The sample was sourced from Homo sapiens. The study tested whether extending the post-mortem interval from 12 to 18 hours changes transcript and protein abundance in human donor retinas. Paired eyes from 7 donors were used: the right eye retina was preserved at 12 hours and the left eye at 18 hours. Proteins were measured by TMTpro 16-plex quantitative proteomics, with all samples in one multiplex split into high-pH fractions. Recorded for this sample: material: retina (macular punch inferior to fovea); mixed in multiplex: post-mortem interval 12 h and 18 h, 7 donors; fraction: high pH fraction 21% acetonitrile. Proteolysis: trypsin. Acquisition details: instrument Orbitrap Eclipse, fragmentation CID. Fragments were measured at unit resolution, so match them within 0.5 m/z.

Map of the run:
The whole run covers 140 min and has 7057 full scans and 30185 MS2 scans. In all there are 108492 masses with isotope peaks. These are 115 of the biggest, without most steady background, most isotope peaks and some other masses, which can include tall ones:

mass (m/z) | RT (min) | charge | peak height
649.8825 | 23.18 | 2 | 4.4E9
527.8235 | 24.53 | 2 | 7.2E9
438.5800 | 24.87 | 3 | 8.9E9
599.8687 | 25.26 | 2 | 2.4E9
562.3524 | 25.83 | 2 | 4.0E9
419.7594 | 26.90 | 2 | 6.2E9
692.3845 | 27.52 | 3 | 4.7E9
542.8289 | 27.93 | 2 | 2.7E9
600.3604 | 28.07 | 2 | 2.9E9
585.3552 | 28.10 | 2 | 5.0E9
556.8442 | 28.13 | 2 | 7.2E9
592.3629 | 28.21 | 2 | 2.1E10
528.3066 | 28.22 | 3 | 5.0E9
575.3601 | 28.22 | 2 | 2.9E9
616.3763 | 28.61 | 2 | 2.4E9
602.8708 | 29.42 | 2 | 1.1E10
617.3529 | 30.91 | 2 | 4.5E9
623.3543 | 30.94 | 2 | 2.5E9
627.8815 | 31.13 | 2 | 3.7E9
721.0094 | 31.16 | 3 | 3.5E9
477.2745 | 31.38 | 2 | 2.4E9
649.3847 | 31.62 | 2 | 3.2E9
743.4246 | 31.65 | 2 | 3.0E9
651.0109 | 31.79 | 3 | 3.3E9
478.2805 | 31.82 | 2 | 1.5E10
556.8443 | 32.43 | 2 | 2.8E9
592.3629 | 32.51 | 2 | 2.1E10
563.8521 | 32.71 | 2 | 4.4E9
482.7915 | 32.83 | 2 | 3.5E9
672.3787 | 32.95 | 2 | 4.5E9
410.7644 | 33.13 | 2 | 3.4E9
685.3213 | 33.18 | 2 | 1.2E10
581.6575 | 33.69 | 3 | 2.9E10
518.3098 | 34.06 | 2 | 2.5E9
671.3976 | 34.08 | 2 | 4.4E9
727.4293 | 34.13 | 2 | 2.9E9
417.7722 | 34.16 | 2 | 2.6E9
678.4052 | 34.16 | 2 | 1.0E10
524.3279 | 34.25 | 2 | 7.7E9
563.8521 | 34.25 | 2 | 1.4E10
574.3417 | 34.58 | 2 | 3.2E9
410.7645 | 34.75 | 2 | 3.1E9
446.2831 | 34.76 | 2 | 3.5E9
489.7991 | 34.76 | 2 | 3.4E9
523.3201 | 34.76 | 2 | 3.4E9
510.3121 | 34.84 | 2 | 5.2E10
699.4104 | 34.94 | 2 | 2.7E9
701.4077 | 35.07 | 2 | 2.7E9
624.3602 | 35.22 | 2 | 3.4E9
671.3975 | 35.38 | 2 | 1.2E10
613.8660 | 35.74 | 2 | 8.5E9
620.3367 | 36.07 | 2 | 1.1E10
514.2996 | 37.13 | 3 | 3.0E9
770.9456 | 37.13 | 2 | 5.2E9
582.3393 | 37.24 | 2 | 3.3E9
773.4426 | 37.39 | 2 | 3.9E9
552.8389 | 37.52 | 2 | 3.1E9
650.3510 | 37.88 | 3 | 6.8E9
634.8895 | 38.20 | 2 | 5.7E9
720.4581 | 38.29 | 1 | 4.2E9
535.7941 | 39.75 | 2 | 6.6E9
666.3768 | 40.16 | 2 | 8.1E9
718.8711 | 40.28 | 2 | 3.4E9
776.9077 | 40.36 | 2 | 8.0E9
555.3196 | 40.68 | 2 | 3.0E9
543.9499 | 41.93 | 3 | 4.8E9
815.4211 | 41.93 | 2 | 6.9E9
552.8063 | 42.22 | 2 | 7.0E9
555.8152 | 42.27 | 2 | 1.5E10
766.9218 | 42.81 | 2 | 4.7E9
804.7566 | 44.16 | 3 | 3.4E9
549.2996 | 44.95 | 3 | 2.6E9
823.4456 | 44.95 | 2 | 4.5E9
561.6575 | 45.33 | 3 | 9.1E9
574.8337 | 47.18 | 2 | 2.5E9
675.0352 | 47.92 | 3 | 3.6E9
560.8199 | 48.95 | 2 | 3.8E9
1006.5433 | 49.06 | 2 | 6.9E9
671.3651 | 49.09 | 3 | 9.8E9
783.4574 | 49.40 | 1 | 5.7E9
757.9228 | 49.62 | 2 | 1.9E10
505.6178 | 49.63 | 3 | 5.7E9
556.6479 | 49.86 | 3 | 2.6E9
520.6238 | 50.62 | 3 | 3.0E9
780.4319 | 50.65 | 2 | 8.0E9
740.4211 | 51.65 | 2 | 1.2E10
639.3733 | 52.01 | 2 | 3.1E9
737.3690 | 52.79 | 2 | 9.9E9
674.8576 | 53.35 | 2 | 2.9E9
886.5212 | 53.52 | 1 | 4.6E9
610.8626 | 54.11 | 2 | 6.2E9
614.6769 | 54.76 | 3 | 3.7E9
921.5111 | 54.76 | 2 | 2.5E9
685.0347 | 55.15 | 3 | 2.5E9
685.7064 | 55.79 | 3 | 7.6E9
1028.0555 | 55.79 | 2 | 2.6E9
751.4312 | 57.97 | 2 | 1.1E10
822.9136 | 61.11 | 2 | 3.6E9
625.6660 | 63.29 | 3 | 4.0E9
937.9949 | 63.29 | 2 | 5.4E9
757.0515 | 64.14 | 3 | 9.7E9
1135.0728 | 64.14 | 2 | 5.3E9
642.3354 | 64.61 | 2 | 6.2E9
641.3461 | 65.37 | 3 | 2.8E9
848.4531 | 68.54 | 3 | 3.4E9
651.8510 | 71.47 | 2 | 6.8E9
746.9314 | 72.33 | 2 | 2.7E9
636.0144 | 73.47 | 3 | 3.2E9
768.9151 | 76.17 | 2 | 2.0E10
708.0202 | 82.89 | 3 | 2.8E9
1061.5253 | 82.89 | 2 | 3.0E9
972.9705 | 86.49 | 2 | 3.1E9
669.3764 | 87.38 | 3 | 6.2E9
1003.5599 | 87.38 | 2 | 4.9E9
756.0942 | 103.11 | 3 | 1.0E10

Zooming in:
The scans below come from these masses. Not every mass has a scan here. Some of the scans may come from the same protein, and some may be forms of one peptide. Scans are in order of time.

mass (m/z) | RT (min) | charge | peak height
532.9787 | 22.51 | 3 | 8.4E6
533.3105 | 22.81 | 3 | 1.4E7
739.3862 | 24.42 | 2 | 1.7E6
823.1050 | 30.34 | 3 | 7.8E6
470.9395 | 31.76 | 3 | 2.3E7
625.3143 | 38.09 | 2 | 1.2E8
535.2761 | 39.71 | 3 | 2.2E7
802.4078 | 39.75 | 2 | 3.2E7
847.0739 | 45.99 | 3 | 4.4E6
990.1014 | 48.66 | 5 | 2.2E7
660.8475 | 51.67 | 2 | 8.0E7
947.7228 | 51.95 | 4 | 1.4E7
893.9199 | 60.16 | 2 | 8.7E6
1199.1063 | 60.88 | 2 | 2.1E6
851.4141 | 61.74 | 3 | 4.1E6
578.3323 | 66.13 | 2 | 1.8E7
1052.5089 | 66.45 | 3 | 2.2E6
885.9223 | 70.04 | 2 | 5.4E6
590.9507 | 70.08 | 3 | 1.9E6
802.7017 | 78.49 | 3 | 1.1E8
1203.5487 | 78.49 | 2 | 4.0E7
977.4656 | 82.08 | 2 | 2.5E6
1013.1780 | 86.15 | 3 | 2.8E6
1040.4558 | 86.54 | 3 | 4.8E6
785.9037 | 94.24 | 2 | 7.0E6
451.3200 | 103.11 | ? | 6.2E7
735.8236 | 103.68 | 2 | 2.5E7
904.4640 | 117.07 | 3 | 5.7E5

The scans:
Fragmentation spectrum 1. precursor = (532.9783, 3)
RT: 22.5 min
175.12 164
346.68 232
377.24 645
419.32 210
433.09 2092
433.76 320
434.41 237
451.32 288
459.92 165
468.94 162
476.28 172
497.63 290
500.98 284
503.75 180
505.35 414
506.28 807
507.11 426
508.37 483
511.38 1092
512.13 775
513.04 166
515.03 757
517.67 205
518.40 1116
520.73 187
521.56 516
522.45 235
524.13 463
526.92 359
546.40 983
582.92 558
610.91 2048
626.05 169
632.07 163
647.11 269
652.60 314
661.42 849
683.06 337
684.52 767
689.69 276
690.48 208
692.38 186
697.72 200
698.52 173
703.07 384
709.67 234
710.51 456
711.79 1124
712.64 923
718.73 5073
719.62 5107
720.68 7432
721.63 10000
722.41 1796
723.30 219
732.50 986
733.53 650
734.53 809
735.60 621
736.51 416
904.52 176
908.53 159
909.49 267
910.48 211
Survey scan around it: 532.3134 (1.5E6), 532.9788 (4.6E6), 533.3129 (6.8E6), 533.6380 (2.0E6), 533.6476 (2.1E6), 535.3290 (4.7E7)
Ion assignments:
mz,ion
433.09,y3 +EER
419.32,b1 +(tmtpro)-N
661.42,b3 +LE
732.50,b4 +A
582.92,b5(2+) +K(tmtpro)
711.79,b7(2+) +EE
Putative peptide: (tmtpro)-NLEAK(tmtpro)EER, probability 0.90
Protein: Periplakin (PPL, O60437)

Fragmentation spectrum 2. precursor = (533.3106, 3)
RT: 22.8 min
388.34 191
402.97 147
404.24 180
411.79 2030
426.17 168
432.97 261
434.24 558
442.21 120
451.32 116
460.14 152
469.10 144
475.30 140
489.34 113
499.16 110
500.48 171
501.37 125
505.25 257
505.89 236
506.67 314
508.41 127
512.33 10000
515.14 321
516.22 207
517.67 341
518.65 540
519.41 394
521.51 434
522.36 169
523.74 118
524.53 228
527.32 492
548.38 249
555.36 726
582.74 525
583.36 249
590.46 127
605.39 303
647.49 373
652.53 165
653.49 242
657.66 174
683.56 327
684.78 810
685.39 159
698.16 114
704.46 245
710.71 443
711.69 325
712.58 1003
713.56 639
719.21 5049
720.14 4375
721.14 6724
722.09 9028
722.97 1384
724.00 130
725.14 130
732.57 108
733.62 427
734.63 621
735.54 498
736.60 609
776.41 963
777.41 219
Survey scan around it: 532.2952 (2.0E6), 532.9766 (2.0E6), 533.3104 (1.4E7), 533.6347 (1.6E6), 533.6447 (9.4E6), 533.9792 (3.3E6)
Ion assignments:
mz,ion
721.14,y3 +NK(tmtpro)R
411.79,y4(2+) +T
434.24,b1 +(tmtpro)-E
647.49,b3 +VN
776.41,b4 +E
712.58,b7(2+) +TNK(tmtpro)
777.41,b4 M+1
Putative peptide: (tmtpro)-EVNETNK(tmtpro)R, probability 0.95
Protein: E3 ubiquitin-protein ligase TRIM33 (TRIM33, Q9UPN9)

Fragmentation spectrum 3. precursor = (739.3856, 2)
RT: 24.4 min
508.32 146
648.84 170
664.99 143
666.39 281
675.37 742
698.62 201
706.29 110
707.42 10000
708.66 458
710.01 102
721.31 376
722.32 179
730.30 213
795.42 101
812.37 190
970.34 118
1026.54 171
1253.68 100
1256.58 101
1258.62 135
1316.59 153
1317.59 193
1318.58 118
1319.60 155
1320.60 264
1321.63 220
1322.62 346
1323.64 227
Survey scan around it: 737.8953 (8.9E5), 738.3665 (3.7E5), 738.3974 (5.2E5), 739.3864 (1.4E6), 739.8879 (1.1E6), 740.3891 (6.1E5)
Ion assignments:
mz,ion
508.32,y2 +GK(tmtpro)
666.39,y4 +GT
812.37,b4
730.30,precursor-18(2+)
Putative peptide: (tmtpro)-M(ox)C(cam)AEGTGK(tmtpro), probability 0.80
Protein: Dihydropyrimidinase-related protein 5 (DPYSL5, Q9BPU6), if the peptide is right

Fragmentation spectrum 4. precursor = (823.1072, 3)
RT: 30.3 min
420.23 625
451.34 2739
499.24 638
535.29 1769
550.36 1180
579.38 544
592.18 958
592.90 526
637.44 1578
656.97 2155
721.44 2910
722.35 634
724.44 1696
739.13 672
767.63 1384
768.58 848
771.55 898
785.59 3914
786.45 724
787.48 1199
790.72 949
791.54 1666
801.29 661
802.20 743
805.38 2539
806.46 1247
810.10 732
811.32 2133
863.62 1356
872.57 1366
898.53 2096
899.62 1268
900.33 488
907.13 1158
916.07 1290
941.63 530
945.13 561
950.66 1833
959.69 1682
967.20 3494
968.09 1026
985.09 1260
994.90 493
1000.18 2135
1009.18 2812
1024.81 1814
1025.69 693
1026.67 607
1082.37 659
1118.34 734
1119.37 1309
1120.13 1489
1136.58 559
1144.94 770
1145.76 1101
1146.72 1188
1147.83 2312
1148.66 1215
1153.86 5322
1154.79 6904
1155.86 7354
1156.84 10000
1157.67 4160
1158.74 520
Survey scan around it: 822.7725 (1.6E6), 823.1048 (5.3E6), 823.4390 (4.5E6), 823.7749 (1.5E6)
Ion assignments:
mz,ion
451.34,y1 +K(tmtpro)
550.36,y2 +V
637.44,y3 +S
724.44,y4 +S
898.53,y6 +SS
967.20,y12(2+)
1024.81,y13(2+) +D
420.23,b1 +(tmtpro)-N(deam)
535.29,b2 +D
656.97,b6(2+)
721.44,b7(2+) +E
785.59,b8(2+) +Q
872.57,b10(2+) +SS
916.07,b11(2+) +S
959.69,b12(2+) +S
1009.18,b13(2+) +V
863.62,b10-18(2+)
907.13,b11-18(2+)
1000.18,b13-18(2+)
899.62,y6 M+1
Putative peptide: (tmtpro)-N(deam)DK(tmtpro)SEEEQSSSSVK(tmtpro), probability 0.98
Protein: Isoform C1 of Heterogeneous nuclear ribonucleoproteins C1/C2 (HNRNPC, P07910-2) (or a close relative)

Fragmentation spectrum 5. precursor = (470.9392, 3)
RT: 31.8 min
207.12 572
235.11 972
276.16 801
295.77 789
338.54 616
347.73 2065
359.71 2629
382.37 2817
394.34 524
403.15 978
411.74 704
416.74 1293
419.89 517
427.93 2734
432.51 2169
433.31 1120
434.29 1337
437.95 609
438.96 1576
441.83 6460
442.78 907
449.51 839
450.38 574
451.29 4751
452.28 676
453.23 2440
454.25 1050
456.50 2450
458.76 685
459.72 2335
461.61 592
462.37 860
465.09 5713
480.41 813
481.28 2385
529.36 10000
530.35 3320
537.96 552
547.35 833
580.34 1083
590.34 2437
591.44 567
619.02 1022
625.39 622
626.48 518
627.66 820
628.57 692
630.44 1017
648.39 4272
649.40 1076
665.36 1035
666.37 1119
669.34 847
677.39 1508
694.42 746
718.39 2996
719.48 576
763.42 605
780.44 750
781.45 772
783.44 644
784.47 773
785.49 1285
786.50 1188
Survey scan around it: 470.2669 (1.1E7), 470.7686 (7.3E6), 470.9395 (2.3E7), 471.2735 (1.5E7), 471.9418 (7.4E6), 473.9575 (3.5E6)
Ion assignments:
mz,ion
529.36,y5
666.37,y6 +H
763.42,y7 +P
382.37,y7(2+)
434.29,b1 +(tmtpro)-E
547.35,b2 +L
648.39,b3 +T
441.83,b5(2+) +PH
619.02,b9(2+)
630.44,b3-18
465.09,precursor-18(3+)
530.35,y5 M+1
649.40,b3 M+1
Putative peptide: (tmtpro)-ELTPHPSGLR, probability 0.99
Protein: Gap junction delta-2 protein (GJD2, Q9UKL4)

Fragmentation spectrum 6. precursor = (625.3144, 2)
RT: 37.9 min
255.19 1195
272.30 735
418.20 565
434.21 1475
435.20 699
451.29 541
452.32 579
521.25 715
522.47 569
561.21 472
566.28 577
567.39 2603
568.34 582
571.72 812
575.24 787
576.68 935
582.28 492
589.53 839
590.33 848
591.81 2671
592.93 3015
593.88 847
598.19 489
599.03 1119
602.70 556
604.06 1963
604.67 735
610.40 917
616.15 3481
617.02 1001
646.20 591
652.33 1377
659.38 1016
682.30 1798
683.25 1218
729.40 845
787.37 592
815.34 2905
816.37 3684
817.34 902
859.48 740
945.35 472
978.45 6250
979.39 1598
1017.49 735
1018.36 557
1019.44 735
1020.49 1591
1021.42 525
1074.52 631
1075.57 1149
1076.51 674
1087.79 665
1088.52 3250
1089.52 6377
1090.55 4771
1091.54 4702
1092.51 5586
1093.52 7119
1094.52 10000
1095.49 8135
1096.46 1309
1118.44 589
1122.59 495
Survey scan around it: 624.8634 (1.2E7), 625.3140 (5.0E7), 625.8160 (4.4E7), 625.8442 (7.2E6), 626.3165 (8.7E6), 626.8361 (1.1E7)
Ion assignments:
mz,ion
272.30,y2 +PR
435.20,y3 +Y
598.19,y4 +Y
729.40,y5 +M
816.37,y6 +S
434.21,b1 +(tmtpro)-E
521.25,b2 +S
652.33,b3 +M
815.34,b4 +Y
978.45,b5 +Y
1075.57,b6 +P
255.19,y2-17
418.20,y3-17
787.37,a4
616.15,precursor-18(2+)
817.34,y6 M+1
979.39,b5 M+1
1076.51,b6 M+1
Putative peptide: (tmtpro)-ESMYYPR, probability 0.99
Protein: Ganglioside-induced differentiation-associated protein 1 (GDAP1, Q8TB36)

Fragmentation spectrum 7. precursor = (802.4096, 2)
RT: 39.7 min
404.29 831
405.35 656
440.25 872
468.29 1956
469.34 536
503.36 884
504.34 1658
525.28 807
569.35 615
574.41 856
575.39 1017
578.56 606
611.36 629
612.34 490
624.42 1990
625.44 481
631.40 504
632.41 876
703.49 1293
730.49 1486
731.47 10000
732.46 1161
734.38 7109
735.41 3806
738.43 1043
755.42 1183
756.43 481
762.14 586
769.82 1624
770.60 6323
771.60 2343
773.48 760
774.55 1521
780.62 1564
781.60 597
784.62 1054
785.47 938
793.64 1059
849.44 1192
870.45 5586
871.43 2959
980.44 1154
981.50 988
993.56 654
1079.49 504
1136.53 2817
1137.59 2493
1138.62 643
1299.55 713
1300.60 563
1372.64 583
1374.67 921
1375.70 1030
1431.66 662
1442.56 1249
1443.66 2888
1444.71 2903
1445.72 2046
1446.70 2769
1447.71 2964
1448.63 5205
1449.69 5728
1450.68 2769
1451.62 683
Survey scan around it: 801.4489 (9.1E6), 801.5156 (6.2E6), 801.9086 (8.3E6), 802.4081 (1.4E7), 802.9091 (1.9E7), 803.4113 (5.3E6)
Ion assignments:
mz,ion
734.38,y7
849.44,y8 +D
980.44,y9 +M
1079.49,y10 +V
1136.53,y11 +G
468.29,b1 +(tmtpro)-Y
525.28,b2 +G
624.42,b3 +V
755.42,b4 +M
870.45,b5 +D
1372.64,b10
738.43,b4-17
440.25,a1
793.64,precursor-18(2+)
469.34,b1 M+1
625.44,b3 M+1
735.41,y7 M+1
756.43,b4 M+1
871.43,b5 M+1
1137.59,y11 M+1
Putative peptide: (tmtpro)-YGVMDTTTAQGR, probability 0.99
Protein: Dehydrogenase/reductase SDR family member 7B (DHRS7B, Q6IAN0)

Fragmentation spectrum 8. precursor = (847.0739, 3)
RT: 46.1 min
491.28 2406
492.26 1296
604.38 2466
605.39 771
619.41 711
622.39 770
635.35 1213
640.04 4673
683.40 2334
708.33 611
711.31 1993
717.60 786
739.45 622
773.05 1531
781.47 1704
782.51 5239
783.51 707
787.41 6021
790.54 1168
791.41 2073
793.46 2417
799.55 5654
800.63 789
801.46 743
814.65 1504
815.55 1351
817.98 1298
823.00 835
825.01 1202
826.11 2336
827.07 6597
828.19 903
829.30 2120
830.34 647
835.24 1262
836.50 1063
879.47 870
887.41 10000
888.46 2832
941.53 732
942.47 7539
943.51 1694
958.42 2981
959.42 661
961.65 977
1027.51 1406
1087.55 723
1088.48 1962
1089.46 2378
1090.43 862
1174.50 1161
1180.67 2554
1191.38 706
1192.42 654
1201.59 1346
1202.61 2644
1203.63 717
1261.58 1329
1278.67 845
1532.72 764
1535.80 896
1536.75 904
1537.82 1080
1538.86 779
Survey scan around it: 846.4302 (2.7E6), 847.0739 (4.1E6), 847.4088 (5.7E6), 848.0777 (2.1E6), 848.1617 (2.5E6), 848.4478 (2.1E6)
Ion assignments:
mz,ion
887.41,y9
958.42,y10 +A
1087.55,y11 +E
1174.50,y12 +S
1261.58,y13 +S
799.55,y17(2+)
879.47,y18(2+) +C(cam)
635.35,b4
782.51,b5 +F
942.47,b6 +C(cam)
1278.67,b10
640.04,b10(2+)
683.40,b11(2+) +S
791.41,b13(2+) +SE
827.07,b14(2+) +A
961.65,b17(2+) +PDG
941.53,y10-17
622.39,y13-18(2+)
817.98,b14-18(2+)
790.54,y8 or y17-18(2+)
783.51,b5 M+1
888.46,y9 M+1
943.51,b6 M+1
959.42,y10 M+1
Putative peptide: (tmtpro)-ASTAFC(cam)PPAASSEAPDGPSSTAR, probability 0.90
Protein: Membrane-associated phosphatidylinositol transfer protein 1 (PITPNM1, O00562)

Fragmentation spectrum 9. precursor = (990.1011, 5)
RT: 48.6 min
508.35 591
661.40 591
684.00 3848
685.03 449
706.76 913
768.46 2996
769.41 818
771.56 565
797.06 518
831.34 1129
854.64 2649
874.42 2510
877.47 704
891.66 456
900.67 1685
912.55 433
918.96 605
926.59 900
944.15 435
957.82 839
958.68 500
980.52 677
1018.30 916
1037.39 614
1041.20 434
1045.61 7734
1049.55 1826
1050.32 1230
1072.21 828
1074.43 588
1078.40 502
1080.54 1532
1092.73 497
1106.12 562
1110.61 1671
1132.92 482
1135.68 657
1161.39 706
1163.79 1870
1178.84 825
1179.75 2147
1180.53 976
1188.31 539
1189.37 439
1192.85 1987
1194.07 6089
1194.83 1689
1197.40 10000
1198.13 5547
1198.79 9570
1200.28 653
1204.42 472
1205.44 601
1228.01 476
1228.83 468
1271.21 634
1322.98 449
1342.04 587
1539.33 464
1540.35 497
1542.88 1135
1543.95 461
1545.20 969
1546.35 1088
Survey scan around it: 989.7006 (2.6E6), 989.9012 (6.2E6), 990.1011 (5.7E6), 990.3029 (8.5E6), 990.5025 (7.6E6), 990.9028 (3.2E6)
Ion assignments:
mz,ion
508.35,y2 +GK(tmtpro)
768.46,y4 +ME
980.52,y6 +PD
706.76,y7(2+) +K(tmtpro)
771.56,y8(2+) +E
900.67,y10(2+) +EE
874.42,y15(3+)
1018.30,y19(3+)
1080.54,y21(3+) +EG
1194.07,y24(3+) +PED
661.40,b3 +(tmtpro)-NLE
877.47,b5 +SE
684.00,b7(2+) +GK(tmtpro)
797.06,b9(2+) +PE
854.64,b10(2+) +D
918.96,b11(2+) +E
1106.12,b15(2+)
1163.79,b16(2+) +D
1228.01,b17(2+) +E
1049.55,b21(3+)
1178.84,b24(3+) +EEE
1546.35,y20-18(2+)
769.41,y4 M+1
Putative peptide: (tmtpro)-NLESEGK(tmtpro)PEDEGSTEDEGK(tmtpro)SDEEEK(tmtpro)PDMEGK(tmtpro) at M+1, probability 0.90
Protein: Transcription elongation factor A protein-like 5 (TCEAL5, Q5H9L2)

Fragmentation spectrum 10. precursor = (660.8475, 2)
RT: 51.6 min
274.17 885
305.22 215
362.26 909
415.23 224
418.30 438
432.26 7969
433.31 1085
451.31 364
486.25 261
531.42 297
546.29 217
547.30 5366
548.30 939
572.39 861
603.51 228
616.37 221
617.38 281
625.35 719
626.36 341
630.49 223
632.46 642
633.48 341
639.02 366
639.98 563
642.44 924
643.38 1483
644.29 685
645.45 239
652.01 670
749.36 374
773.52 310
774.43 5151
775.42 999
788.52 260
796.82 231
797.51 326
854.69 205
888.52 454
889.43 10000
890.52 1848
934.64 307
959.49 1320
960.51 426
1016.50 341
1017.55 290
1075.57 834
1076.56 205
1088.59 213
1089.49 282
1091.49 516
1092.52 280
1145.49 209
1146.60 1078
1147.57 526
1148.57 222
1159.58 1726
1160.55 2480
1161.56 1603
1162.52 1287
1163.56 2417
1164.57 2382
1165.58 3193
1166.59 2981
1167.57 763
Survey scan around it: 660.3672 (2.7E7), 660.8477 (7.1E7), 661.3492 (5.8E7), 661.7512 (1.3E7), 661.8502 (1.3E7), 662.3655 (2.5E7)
Ion assignments:
mz,ion
432.26,y3 +WAR
547.30,y4 +D
274.17,y4(2+)
749.36,y6 +SD
959.49,y8 +PL
362.26,b1 +(tmtpro)-G
572.39,b3 +PL
774.43,b5 +SD
889.43,b6 +D
1075.57,b7 +W
1146.60,b8 +A
415.23,y3-17
652.01,precursor-18(2+)
433.31,y3 M+1
548.30,y4 M+1
775.42,b5 M+1
890.52,b6 M+1
960.51,y8 M+1
1076.56,b7 M+1
1147.57,b8 M+1
Putative peptide: (tmtpro)-GPLSDDWAR, probability 0.98
Protein: Membrane-associated phosphatidylinositol transfer protein 1 (PITPNM1, O00562)

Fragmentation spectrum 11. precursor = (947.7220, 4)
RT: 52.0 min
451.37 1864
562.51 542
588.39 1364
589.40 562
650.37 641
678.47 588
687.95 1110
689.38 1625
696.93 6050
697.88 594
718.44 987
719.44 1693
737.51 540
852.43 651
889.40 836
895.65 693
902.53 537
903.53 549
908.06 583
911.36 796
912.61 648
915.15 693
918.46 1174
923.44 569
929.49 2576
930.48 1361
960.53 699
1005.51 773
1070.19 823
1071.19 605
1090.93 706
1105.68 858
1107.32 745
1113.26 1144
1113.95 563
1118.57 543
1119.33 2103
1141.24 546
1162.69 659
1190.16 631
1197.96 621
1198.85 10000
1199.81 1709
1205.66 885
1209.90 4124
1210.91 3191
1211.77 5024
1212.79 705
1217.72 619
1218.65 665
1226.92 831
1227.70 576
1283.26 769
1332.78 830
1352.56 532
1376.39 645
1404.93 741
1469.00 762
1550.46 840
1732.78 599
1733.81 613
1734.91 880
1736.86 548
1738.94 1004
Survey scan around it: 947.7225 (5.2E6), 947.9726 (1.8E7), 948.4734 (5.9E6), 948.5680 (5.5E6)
Ion assignments:
mz,ion
451.37,y1 +K(tmtpro)
588.39,y2 +H
689.38,y3 +T
852.43,y4 +Y
696.93,y11(2+)
1070.19,y17(2+)
1105.68,y18(2+) +A
1283.26,y21(2+) +EIL
1119.33,y30(3+)
650.37,b3 +(tmtpro)-EES
923.44,b6 +SGE
1352.56,b11
960.53,b16(2+)
1141.24,b19(2+) +PYT
1198.85,b20(2+) +D
1226.92,b21(2+) +G
1376.39,b25(2+)
1469.00,b27(2+) +GQ
1550.46,b28(2+) +Y
1209.90,y20-18(2+)
719.44,b4-18
1205.66,b10-18
1332.78,b24(2+) or y22(2+)
589.40,y2 M+1
Putative peptide: (tmtpro)-EESSGEGSGVEILANRPYTDGPGGSGQYTHK(tmtpro), probability 0.99
Protein: Membrane-associated phosphatidylinositol transfer protein 1 (PITPNM1, O00562)

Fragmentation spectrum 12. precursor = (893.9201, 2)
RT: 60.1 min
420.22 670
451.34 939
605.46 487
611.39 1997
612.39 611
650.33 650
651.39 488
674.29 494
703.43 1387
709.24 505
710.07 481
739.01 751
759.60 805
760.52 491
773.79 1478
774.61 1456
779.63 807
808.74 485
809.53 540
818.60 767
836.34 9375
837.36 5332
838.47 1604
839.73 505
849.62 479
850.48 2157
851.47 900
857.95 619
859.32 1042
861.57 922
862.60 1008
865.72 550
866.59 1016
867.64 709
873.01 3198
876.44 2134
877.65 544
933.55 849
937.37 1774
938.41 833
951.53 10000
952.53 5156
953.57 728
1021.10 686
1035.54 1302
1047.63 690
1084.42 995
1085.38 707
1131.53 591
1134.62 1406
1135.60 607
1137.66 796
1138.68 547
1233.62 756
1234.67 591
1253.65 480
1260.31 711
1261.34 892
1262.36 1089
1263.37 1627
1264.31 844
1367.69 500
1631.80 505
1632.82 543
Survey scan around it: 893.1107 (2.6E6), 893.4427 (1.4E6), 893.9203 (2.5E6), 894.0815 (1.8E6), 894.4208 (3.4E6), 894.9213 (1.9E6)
Ion assignments:
mz,ion
836.34,y7
937.37,y8 +T
1084.42,y9 +F
1367.69,y12 +PSV
420.22,b1 +(tmtpro)-D
703.43,b4 +PSV
850.48,b5 +F
951.53,b6 +T
1253.65,y11-17
933.55,b6-18
837.36,y7 M+1
851.47,b5 M+1
938.41,y8 M+1
952.53,b6 M+1
1085.38,y9 M+1
Putative peptide: (tmtpro)-DPSVFTPPSTC(cam)QM(ox), probability 0.45; or (tmtpro)-DPSVFTP(ox)PSTC(cam)QM, probability 0.15; or (tmtpro)-DPSVFTPP(ox)STC(cam)QM, probability 0.10
Too few site-determining ions to place the modification firmly.
Protein: Mammalian ependymin-related protein 1 (EPDR1, Q9UM22), if the peptide is right

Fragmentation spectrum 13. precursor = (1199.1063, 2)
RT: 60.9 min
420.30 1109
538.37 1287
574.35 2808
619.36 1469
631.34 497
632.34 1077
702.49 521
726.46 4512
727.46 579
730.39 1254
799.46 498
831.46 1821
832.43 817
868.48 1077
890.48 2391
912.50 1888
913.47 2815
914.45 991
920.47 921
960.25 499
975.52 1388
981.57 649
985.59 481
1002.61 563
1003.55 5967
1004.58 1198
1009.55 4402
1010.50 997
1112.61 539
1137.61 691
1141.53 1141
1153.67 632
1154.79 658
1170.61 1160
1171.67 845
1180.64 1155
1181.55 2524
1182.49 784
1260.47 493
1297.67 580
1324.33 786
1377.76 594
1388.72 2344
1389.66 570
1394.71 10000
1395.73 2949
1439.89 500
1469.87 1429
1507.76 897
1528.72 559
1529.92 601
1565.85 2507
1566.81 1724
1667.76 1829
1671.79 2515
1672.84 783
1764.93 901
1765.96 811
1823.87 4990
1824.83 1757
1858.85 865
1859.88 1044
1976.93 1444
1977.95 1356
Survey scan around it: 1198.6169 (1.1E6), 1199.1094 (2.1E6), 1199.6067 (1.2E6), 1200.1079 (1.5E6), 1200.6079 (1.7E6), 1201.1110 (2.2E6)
Ion assignments:
mz,ion
726.46,y7
912.50,y9 +GE
1009.55,y10 +P
1137.61,y11 +Q
1297.67,y12 +C(cam)
1394.71,y13 +P
1507.76,y14 +I
1667.76,y15 +C(cam)
1823.87,y17 +GV
574.35,b3 +(tmtpro)-GPD
631.34,b4 +G
730.39,b5 +V
890.48,b6 +C(cam)
1003.55,b7 +I
1388.72,b10 +PC(cam)Q
1671.79,b13 +PGE
1377.76,y13-17
985.59,b7-18
702.49,a5
975.52,a7
727.46,y7 M+1
1004.58,b7 M+1
1010.50,y10 M+1
1389.66,b10 M+1
1395.73,y13 M+1
1672.84,b13 M+1
1824.83,y17 M+1
Putative peptide: (tmtpro)-GPDGVC(cam)IPC(cam)QPGEPGQLVGR, probability 0.99
Protein: Long-chain fatty acid transport protein 4 (SLC27A4, Q6P1M0)

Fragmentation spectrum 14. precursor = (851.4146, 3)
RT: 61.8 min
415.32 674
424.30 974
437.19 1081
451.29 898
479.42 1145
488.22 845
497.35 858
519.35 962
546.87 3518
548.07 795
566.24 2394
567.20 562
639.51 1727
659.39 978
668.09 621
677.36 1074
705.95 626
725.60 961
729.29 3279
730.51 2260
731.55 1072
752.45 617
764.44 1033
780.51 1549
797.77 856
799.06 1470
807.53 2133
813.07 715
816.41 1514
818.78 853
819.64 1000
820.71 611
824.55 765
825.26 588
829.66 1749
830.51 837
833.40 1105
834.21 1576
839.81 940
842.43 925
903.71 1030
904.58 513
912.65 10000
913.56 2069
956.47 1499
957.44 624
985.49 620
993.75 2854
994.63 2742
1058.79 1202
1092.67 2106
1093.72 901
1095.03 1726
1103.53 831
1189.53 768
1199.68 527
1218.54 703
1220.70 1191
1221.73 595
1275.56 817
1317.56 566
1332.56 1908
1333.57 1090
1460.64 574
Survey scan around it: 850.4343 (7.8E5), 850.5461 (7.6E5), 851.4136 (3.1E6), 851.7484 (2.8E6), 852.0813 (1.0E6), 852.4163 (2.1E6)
Ion assignments:
mz,ion
437.19,y3 +N(deam)M(ox)R
566.24,y4 +E
729.29,y5 +Y
842.43,y6 +L
956.47,y7 +N
1103.53,y8 +F
1218.54,y9 +D
1275.56,y10 +G
1332.56,y11 +G
1460.64,y12 +Q
780.51,y13(2+) +V
519.35,b2 +(tmtpro)-TI
677.36,b4 +SA
764.44,b5 +S
1092.67,b8 +TQV
546.87,b8(2+)
1220.70,b9 +Q
639.51,b10(2+) +G
668.09,b11(2+) +G
725.60,b12(2+) +D
799.06,b13(2+) +F
912.65,b15(2+) +NL
1058.79,b17(2+) +YE
1189.53,b19(2+) +N(deam)M(ox)
825.26,y6-17
903.71,b15-18(2+)
567.20,y4 M+1
957.44,y7 M+1
1093.72,b8 M+1
1221.73,b9 M+1
1333.57,y11 M+1
Putative peptide: (tmtpro)-TISASTQVQGGDFNLYEN(deam)M(ox)R, probability 0.95
Protein: Dihydropyrimidinase-related protein 5 (DPYSL5, Q9BPU6)

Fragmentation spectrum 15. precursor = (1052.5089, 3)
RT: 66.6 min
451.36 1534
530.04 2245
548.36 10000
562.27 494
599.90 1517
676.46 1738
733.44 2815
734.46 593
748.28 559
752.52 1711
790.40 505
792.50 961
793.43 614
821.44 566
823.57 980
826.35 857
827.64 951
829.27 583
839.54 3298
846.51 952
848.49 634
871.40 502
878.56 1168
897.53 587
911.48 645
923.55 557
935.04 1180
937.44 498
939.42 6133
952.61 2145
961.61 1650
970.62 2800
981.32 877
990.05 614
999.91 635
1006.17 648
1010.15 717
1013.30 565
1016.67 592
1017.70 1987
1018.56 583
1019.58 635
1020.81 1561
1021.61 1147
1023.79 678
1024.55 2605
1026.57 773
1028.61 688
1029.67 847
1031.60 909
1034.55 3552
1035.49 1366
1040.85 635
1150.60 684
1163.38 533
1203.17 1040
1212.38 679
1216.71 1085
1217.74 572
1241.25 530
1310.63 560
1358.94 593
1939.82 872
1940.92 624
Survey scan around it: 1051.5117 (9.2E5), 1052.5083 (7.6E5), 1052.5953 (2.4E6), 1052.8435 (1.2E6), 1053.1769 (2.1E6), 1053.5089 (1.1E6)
Ion assignments:
mz,ion
451.36,y1 +K(tmtpro)
676.46,y3 +PQ
733.44,y4 +G
846.51,y5 +L
961.61,y6 +D
530.04,y7(2+) +P
1216.71,y9 +GT
923.55,y15(2+)
562.27,b2 +(tmtpro)-WA
1150.60,b7
1310.63,b8 +C(cam)
878.56,b12(2+)
935.04,b13(2+) +L
1939.82,b14 +A
970.62,b14(2+)
990.05,b15-18(2+)
1203.17,b19-18(2+)
734.46,y4 M+1
1217.74,y9 M+1
1940.92,b14 M+1
Putative peptide: (tmtpro)-WATDQEDC(cam)SDQDLAGTPDLGPQK(tmtpro), probability 0.98
Protein: Protein cordon-bleu (COBL, O75128)

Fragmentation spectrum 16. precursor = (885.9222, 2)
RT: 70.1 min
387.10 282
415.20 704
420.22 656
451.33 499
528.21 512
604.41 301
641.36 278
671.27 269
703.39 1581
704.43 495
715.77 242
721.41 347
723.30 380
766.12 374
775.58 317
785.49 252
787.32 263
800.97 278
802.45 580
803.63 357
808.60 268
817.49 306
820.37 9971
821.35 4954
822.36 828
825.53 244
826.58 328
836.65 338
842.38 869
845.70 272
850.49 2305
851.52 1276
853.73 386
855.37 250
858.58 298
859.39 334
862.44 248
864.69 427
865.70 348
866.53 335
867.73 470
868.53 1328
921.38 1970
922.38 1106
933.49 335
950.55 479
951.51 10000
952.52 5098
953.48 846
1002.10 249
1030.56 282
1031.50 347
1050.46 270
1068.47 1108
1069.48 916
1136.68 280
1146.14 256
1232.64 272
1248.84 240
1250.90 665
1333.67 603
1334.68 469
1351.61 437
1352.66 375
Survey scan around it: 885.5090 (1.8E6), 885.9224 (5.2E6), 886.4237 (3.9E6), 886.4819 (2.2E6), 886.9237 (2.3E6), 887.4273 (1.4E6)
Ion assignments:
mz,ion
723.30,y6
820.37,y7 +P
921.38,y8 +T
1068.47,y9 +F
1351.61,y12 +PSV
420.22,b1 +(tmtpro)-D
604.41,b3 +PS
703.39,b4 +V
850.49,b5 +F
951.51,b6 +T
1232.64,b9 +PPS
1050.46,y9-18
933.49,b6-18
1030.56,b7-18
704.43,b4 M+1
821.35,y7 M+1
851.52,b5 M+1
922.38,y8 M+1
952.52,b6 M+1
1069.48,y9 M+1
1352.66,y12 M+1
Putative peptide: (tmtpro)-DPSVFTPPSTC(cam)QM, probability 0.99
Protein: Mammalian ependymin-related protein 1 (EPDR1, Q9UM22)

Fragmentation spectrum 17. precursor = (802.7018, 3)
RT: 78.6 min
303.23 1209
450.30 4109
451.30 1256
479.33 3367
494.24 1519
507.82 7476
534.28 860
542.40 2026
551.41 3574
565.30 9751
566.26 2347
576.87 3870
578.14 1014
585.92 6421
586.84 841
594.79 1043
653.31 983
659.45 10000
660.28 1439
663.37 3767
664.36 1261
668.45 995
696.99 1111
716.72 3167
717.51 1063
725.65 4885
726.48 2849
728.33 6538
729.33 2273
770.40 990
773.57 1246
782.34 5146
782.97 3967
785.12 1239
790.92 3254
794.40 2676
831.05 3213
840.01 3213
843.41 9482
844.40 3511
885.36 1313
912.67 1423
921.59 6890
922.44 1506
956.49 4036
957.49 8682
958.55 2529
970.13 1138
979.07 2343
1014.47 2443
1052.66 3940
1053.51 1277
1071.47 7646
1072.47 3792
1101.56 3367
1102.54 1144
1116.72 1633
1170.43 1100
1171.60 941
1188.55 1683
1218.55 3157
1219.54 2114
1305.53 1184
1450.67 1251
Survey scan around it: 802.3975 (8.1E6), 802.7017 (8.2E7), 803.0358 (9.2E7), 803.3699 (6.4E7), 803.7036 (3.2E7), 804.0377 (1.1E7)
Ion assignments:
mz,ion
303.23,y2 +QR
450.30,y3 +F
565.30,y4 +D
728.33,y5 +Y
843.41,y6 +D
956.49,y7 +L
1071.47,y8 +D
1218.55,y9 +F
1305.53,y10 +S
653.31,y10(2+)
696.99,y11(2+) +S
534.28,b3 +(tmtpro)-SAA
663.37,b4 +E
794.40,b5 +M
957.49,b6 +Y
1014.47,b7 +G
1101.56,b8 +S
1188.55,b9 +S
594.79,b9(2+)
668.45,b10(2+) +F
1450.67,b11 +D
782.34,b12(2+) +L
840.01,b13(2+) +D
921.59,b14(2+) +Y
979.07,b15(2+) +D
1052.66,b16(2+) +F
1116.72,b17(2+) +Q
585.92,b9-18(2+)
659.45,b10-18(2+)
773.57,b12-18(2+)
831.05,b13-18(2+)
912.67,b14-18(2+)
970.13,b15-18(2+)
725.65,y12(2+) or b11(2+)
451.30,y3 M+1
566.26,y4 M+1
664.36,b4 M+1
729.33,y5 M+1
844.40,y6 M+1
958.55,b6 M+1
1072.47,y8 M+1
1102.54,b8 M+1
1219.54,y9 M+1
Putative peptide: (tmtpro)-SAAEMYGSSFDLDYDFQR, probability 0.99
Protein: Isoform C1 of Heterogeneous nuclear ribonucleoproteins C1/C2 (HNRNPC, P07910-2)

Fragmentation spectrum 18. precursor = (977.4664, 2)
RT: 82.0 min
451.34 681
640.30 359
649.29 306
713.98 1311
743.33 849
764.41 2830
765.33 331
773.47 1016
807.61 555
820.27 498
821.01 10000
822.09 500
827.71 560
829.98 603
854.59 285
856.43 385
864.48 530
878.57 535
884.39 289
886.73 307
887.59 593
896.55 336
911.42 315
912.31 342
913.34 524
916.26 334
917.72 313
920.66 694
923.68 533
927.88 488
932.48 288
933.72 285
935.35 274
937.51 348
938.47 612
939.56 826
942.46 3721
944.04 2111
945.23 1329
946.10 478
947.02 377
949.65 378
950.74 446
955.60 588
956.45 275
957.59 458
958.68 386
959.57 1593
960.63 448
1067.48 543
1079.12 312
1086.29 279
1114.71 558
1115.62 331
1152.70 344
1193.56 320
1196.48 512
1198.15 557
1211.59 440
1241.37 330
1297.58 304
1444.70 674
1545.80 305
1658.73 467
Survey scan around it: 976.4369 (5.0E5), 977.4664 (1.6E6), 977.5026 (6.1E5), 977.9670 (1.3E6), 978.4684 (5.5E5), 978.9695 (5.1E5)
Ion assignments:
mz,ion
887.59,y7
1114.71,y9 +VQ
1211.59,y10 +P
743.33,b3 +(tmtpro)-DC(cam)Y
939.56,b5 +PV
1067.48,b6 +Q
1196.48,b7 +E
1297.58,b8 +T
1444.70,b9 +F
1545.80,b10 +T
1658.73,b11 +I
640.30,y5-17
1193.56,y10-18
911.42,a5
1115.62,y9 M+1
Putative peptide: (tmtpro)-DC(cam)YPVQETFTINY, probability 0.90
Protein: Mammalian ependymin-related protein 1 (EPDR1, Q9UM22)

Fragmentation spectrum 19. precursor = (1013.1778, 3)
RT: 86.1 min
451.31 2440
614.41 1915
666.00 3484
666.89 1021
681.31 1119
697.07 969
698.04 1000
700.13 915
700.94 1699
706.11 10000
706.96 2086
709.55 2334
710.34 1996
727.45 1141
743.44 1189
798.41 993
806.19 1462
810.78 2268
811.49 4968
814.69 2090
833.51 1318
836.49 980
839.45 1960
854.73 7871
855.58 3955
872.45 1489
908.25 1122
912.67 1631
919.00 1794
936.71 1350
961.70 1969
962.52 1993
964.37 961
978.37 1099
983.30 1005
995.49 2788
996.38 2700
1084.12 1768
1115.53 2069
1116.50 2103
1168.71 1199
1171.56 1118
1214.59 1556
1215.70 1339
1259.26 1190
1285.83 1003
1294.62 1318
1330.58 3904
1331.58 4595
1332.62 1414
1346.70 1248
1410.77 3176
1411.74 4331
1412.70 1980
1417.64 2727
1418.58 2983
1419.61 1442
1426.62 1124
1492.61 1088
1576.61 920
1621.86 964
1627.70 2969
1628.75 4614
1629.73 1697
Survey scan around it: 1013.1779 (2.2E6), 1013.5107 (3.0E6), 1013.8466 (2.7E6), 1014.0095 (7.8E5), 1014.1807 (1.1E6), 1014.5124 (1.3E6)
Ion assignments:
mz,ion
451.31,y1 +K(tmtpro)
614.41,y2 +Y
743.44,y3 +E
872.45,y4 +E
1115.53,y6 +NE
1214.59,y7 +V
1410.77,y9 +PV
706.11,y9(2+)
810.78,y11(2+) +PI
854.73,y12(2+) +S
1330.58,b8
666.00,b8(2+)
1417.64,b9 +S
1627.70,b11 +PI
814.69,b11(2+)
912.67,b13(2+) +PV
1215.70,y7 M+1
1418.58,b9 M+1
Putative peptide: (tmtpro)-DIFEEDNYSPIPVVNEEEYK(tmtpro), probability 0.90
Protein: Exocyst complex component 6 (EXOC6, Q8TAG9)

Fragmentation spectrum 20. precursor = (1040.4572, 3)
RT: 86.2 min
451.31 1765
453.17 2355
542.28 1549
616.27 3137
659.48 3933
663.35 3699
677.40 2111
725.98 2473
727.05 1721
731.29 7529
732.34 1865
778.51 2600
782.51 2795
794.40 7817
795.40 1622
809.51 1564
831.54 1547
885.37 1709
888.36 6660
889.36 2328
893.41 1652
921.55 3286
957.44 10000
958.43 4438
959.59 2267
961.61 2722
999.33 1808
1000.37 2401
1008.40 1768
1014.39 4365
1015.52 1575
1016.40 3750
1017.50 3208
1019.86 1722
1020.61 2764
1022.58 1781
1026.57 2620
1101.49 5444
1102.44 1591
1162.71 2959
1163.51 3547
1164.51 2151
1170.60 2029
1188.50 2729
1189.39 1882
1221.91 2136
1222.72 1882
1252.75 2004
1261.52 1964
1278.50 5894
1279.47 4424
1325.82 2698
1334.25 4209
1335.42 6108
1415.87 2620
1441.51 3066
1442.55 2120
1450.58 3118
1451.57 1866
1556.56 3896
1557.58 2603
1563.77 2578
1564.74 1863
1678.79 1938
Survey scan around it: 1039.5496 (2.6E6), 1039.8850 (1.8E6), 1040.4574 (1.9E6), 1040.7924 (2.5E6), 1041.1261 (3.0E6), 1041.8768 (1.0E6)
Against scan 17, the neutral mass is about 713.27 Da heavier. The peaks in common include scan 17's b5, b6, b7, b8, b9, b11, b12(2+) and b14(2+). Moved by the same mass: scan 17's y2 to 1016.40 (y7 here), y3 to 1163.51 (y8 here), y4 to 1278.50 (y9 here), y5 to 1441.51 (y10 here), y6 to 1556.56 (y11 here).
Ion assignments:
mz,ion
453.17,y3 +YDR
616.27,y4 +Y
731.29,y5 +D
888.36,y6 +R(cit)
1016.40,y7 +Q
1163.51,y8 +F
1278.50,y9 +D
1441.51,y10 +Y
1556.56,y11 +D
663.35,b4
794.40,b5 +M
957.44,b6 +Y
1014.39,b7 +G
1101.49,b8 +S
1188.50,b9 +S
1450.58,b11 +FD
725.98,b11(2+)
1563.77,b12 +L
782.51,b12(2+)
1678.79,b13 +D
921.55,b14(2+) +Y
1252.75,b19(2+)
1334.25,b20(2+) +Y
1415.87,b21(2+) +Y
999.33,y7-17
1261.52,y9-17
1170.60,b9-18
732.34,y5 M+1
795.40,b5 M+1
889.36,y6 M+1
958.43,b6 M+1
1015.52,b7 M+1
1102.44,b8 M+1
1164.51,y8 M+1
1189.39,b9 M+1
1279.47,y9 M+1
1442.55,y10 M+1
1451.57,b11 M+1
1557.58,y11 M+1
1564.74,b12 M+1
Putative peptide: (tmtpro)-SAAEMYGSSFDLDYDFQR(cit)DYYDR, probability 0.90
Protein: Isoform C1 of Heterogeneous nuclear ribonucleoproteins C1/C2 (HNRNPC, P07910-2)

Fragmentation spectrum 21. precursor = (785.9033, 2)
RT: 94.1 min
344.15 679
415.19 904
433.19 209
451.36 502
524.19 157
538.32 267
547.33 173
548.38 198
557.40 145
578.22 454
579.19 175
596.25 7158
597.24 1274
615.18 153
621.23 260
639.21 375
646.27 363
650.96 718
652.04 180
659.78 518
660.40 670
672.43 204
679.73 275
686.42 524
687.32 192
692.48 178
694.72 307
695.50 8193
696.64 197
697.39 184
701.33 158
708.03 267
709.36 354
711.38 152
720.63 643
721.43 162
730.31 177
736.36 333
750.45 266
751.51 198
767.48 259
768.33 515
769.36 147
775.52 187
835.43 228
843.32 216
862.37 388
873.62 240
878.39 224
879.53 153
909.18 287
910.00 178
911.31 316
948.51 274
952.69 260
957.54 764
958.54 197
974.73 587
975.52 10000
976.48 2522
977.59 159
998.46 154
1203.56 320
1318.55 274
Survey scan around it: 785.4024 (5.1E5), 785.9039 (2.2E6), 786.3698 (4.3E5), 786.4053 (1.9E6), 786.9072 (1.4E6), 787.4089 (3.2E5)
Ion assignments:
mz,ion
596.25,y5
709.36,y6 +L
911.31,y8 +DS
660.40,b3 +(tmtpro)-ELL
862.37,b5 +DS
975.52,b6 +L
1203.56,b8 +PM
1318.55,b9 +D
578.22,y5-18
957.54,b6-18
579.19,y5-18 M+1
597.24,y5 M+1
958.54,b6-18 M+1
976.48,b6 M+1
Putative peptide: (tmtpro)-ELLDSLPMDAY, probability 0.99
Protein: Ganglioside-induced differentiation-associated protein 1 (GDAP1, Q8TB36)

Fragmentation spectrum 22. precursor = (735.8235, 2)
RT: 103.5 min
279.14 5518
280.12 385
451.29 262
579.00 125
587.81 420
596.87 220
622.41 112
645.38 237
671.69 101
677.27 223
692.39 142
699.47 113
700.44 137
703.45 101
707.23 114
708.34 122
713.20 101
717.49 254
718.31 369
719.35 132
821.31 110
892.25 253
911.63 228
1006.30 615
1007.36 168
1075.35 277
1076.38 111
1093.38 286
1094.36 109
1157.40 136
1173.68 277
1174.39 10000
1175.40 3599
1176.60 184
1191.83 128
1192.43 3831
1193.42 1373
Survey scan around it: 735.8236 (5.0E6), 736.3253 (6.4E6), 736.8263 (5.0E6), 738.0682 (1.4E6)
Ion assignments: -
Putative peptide: unknown

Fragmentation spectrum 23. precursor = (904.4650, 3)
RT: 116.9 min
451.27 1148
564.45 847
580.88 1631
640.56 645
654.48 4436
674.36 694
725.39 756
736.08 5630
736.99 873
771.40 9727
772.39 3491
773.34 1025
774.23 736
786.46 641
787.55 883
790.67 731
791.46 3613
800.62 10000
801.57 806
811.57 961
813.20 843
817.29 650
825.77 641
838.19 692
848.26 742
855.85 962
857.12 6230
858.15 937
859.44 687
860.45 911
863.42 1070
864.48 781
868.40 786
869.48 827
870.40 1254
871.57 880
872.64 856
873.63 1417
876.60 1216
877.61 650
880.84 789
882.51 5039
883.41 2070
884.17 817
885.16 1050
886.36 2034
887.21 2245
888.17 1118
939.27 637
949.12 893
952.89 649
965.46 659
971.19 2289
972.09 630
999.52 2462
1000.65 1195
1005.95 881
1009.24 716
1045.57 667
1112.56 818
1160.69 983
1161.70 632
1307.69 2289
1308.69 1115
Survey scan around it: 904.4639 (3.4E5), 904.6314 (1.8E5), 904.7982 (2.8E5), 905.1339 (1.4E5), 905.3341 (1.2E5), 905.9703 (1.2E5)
Ion assignments:
mz,ion
771.40,y7
999.52,y9 +VE
1112.56,y10 +L
787.55,b4
1045.57,b6 +EE
1160.69,b7 +D
1307.69,b8 +F
654.48,b8(2+)
736.08,b9(2+) +Y
800.62,b10(2+) +E
857.12,b11(2+) +L
971.19,b13(2+) +VE
791.46,b10-18(2+)
772.39,y7 M+1
1000.65,y9 M+1
1161.70,b7 M+1
1308.69,b8 M+1
Putative peptide: (tmtpro)-LQQLEEDFYELVEPAEVAER, probability 0.90
Protein: E3 ubiquitin-protein ligase Jade-2 (JADE2, Q9NQC1)

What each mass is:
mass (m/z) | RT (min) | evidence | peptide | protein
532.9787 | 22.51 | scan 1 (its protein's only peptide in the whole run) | (tmtpro)-NLEAK(tmtpro)EER | PPL (rests on one peptide)
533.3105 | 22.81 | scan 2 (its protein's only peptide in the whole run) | (tmtpro)-EVNETNK(tmtpro)R | TRIM33 (rests on one peptide)
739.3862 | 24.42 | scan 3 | (tmtpro)-M(ox)C(cam)AEGTGK(tmtpro) (uncertain) | DPYSL5, if the peptide is right
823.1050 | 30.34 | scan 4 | (tmtpro)-N(deam)DK(tmtpro)SEEEQSSSSVK(tmtpro) | HNRNPC (or a close relative)
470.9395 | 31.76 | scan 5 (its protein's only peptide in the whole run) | (tmtpro)-ELTPHPSGLR | GJD2 (rests on one peptide)
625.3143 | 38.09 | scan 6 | (tmtpro)-ESMYYPR | GDAP1
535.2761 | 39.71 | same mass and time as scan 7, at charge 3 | (tmtpro)-YGVMDTTTAQGR | DHRS7B
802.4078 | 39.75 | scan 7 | (tmtpro)-YGVMDTTTAQGR | DHRS7B
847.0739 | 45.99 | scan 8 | (tmtpro)-ASTAFC(cam)PPAASSEAPDGPSSTAR | PITPNM1
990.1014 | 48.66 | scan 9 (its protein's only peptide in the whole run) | (tmtpro)-NLESEGK(tmtpro)PEDEGSTEDEGK(tmtpro)SDEEEK(tmtpro)PDMEGK(tmtpro) at M+1 | TCEAL5 (rests on one peptide)
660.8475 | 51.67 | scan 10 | (tmtpro)-GPLSDDWAR | PITPNM1
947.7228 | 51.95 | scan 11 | (tmtpro)-EESSGEGSGVEILANRPYTDGPGGSGQYTHK(tmtpro) | PITPNM1
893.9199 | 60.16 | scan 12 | (tmtpro)-DPSVFTPPSTC(cam)QM(ox) (only a guess) | EPDR1, if the peptide is right
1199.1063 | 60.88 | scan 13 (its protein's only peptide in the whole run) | (tmtpro)-GPDGVC(cam)IPC(cam)QPGEPGQLVGR | SLC27A4 (rests on one peptide)
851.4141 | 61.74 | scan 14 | (tmtpro)-TISASTQVQGGDFNLYEN(deam)M(ox)R | DPYSL5
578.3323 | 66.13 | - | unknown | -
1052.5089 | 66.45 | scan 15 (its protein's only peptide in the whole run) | (tmtpro)-WATDQEDC(cam)SDQDLAGTPDLGPQK(tmtpro) | COBL (rests on one peptide)
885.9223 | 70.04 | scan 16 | (tmtpro)-DPSVFTPPSTC(cam)QM | EPDR1
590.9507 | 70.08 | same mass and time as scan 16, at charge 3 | (tmtpro)-DPSVFTPPSTC(cam)QM | EPDR1
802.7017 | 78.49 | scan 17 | (tmtpro)-SAAEMYGSSFDLDYDFQR | HNRNPC
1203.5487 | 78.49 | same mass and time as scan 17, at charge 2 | (tmtpro)-SAAEMYGSSFDLDYDFQR | HNRNPC
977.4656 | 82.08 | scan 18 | (tmtpro)-DC(cam)YPVQETFTINY | EPDR1
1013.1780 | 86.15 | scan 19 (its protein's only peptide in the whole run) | (tmtpro)-DIFEEDNYSPIPVVNEEEYK(tmtpro) | EXOC6 (rests on one peptide)
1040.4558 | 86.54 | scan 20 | (tmtpro)-SAAEMYGSSFDLDYDFQR(cit)DYYDR | HNRNPC
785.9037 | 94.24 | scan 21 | (tmtpro)-ELLDSLPMDAY | GDAP1
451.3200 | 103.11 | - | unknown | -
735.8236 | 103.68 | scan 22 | unknown | -
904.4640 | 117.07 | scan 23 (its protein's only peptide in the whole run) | (tmtpro)-LQQLEEDFYELVEPAEVAER | JADE2 (rests on one peptide)

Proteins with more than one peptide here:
- Scans 4, 17 and 20: 3 peptides of Isoform C1 of Heterogeneous nuclear ribonucleoproteins C1/C2 (HNRNPC, P07910-2). These scans cover residues 100-122 and 217-230 of its 293 residues. 1 of the peptides could also come from a close relative.
- Scans 6 and 21: 2 peptides of Ganglioside-induced differentiation-associated protein 1 (GDAP1, Q8TB36). These scans cover residues 114-120 and 126-136 of its 358 residues.
- Scans 8, 10 and 11: 3 peptides of Membrane-associated phosphatidylinositol transfer protein 1 (PITPNM1, O00562). These scans cover residues 31-61, 170-178 and 663-685 of its 1244 residues.
- Scans 16 and 18: 2 peptides of Mammalian ependymin-related protein 1 (EPDR1, Q9UM22). These scans cover residues 171-183 and 200-212 of its 224 residues. Scan 12 may belong here too.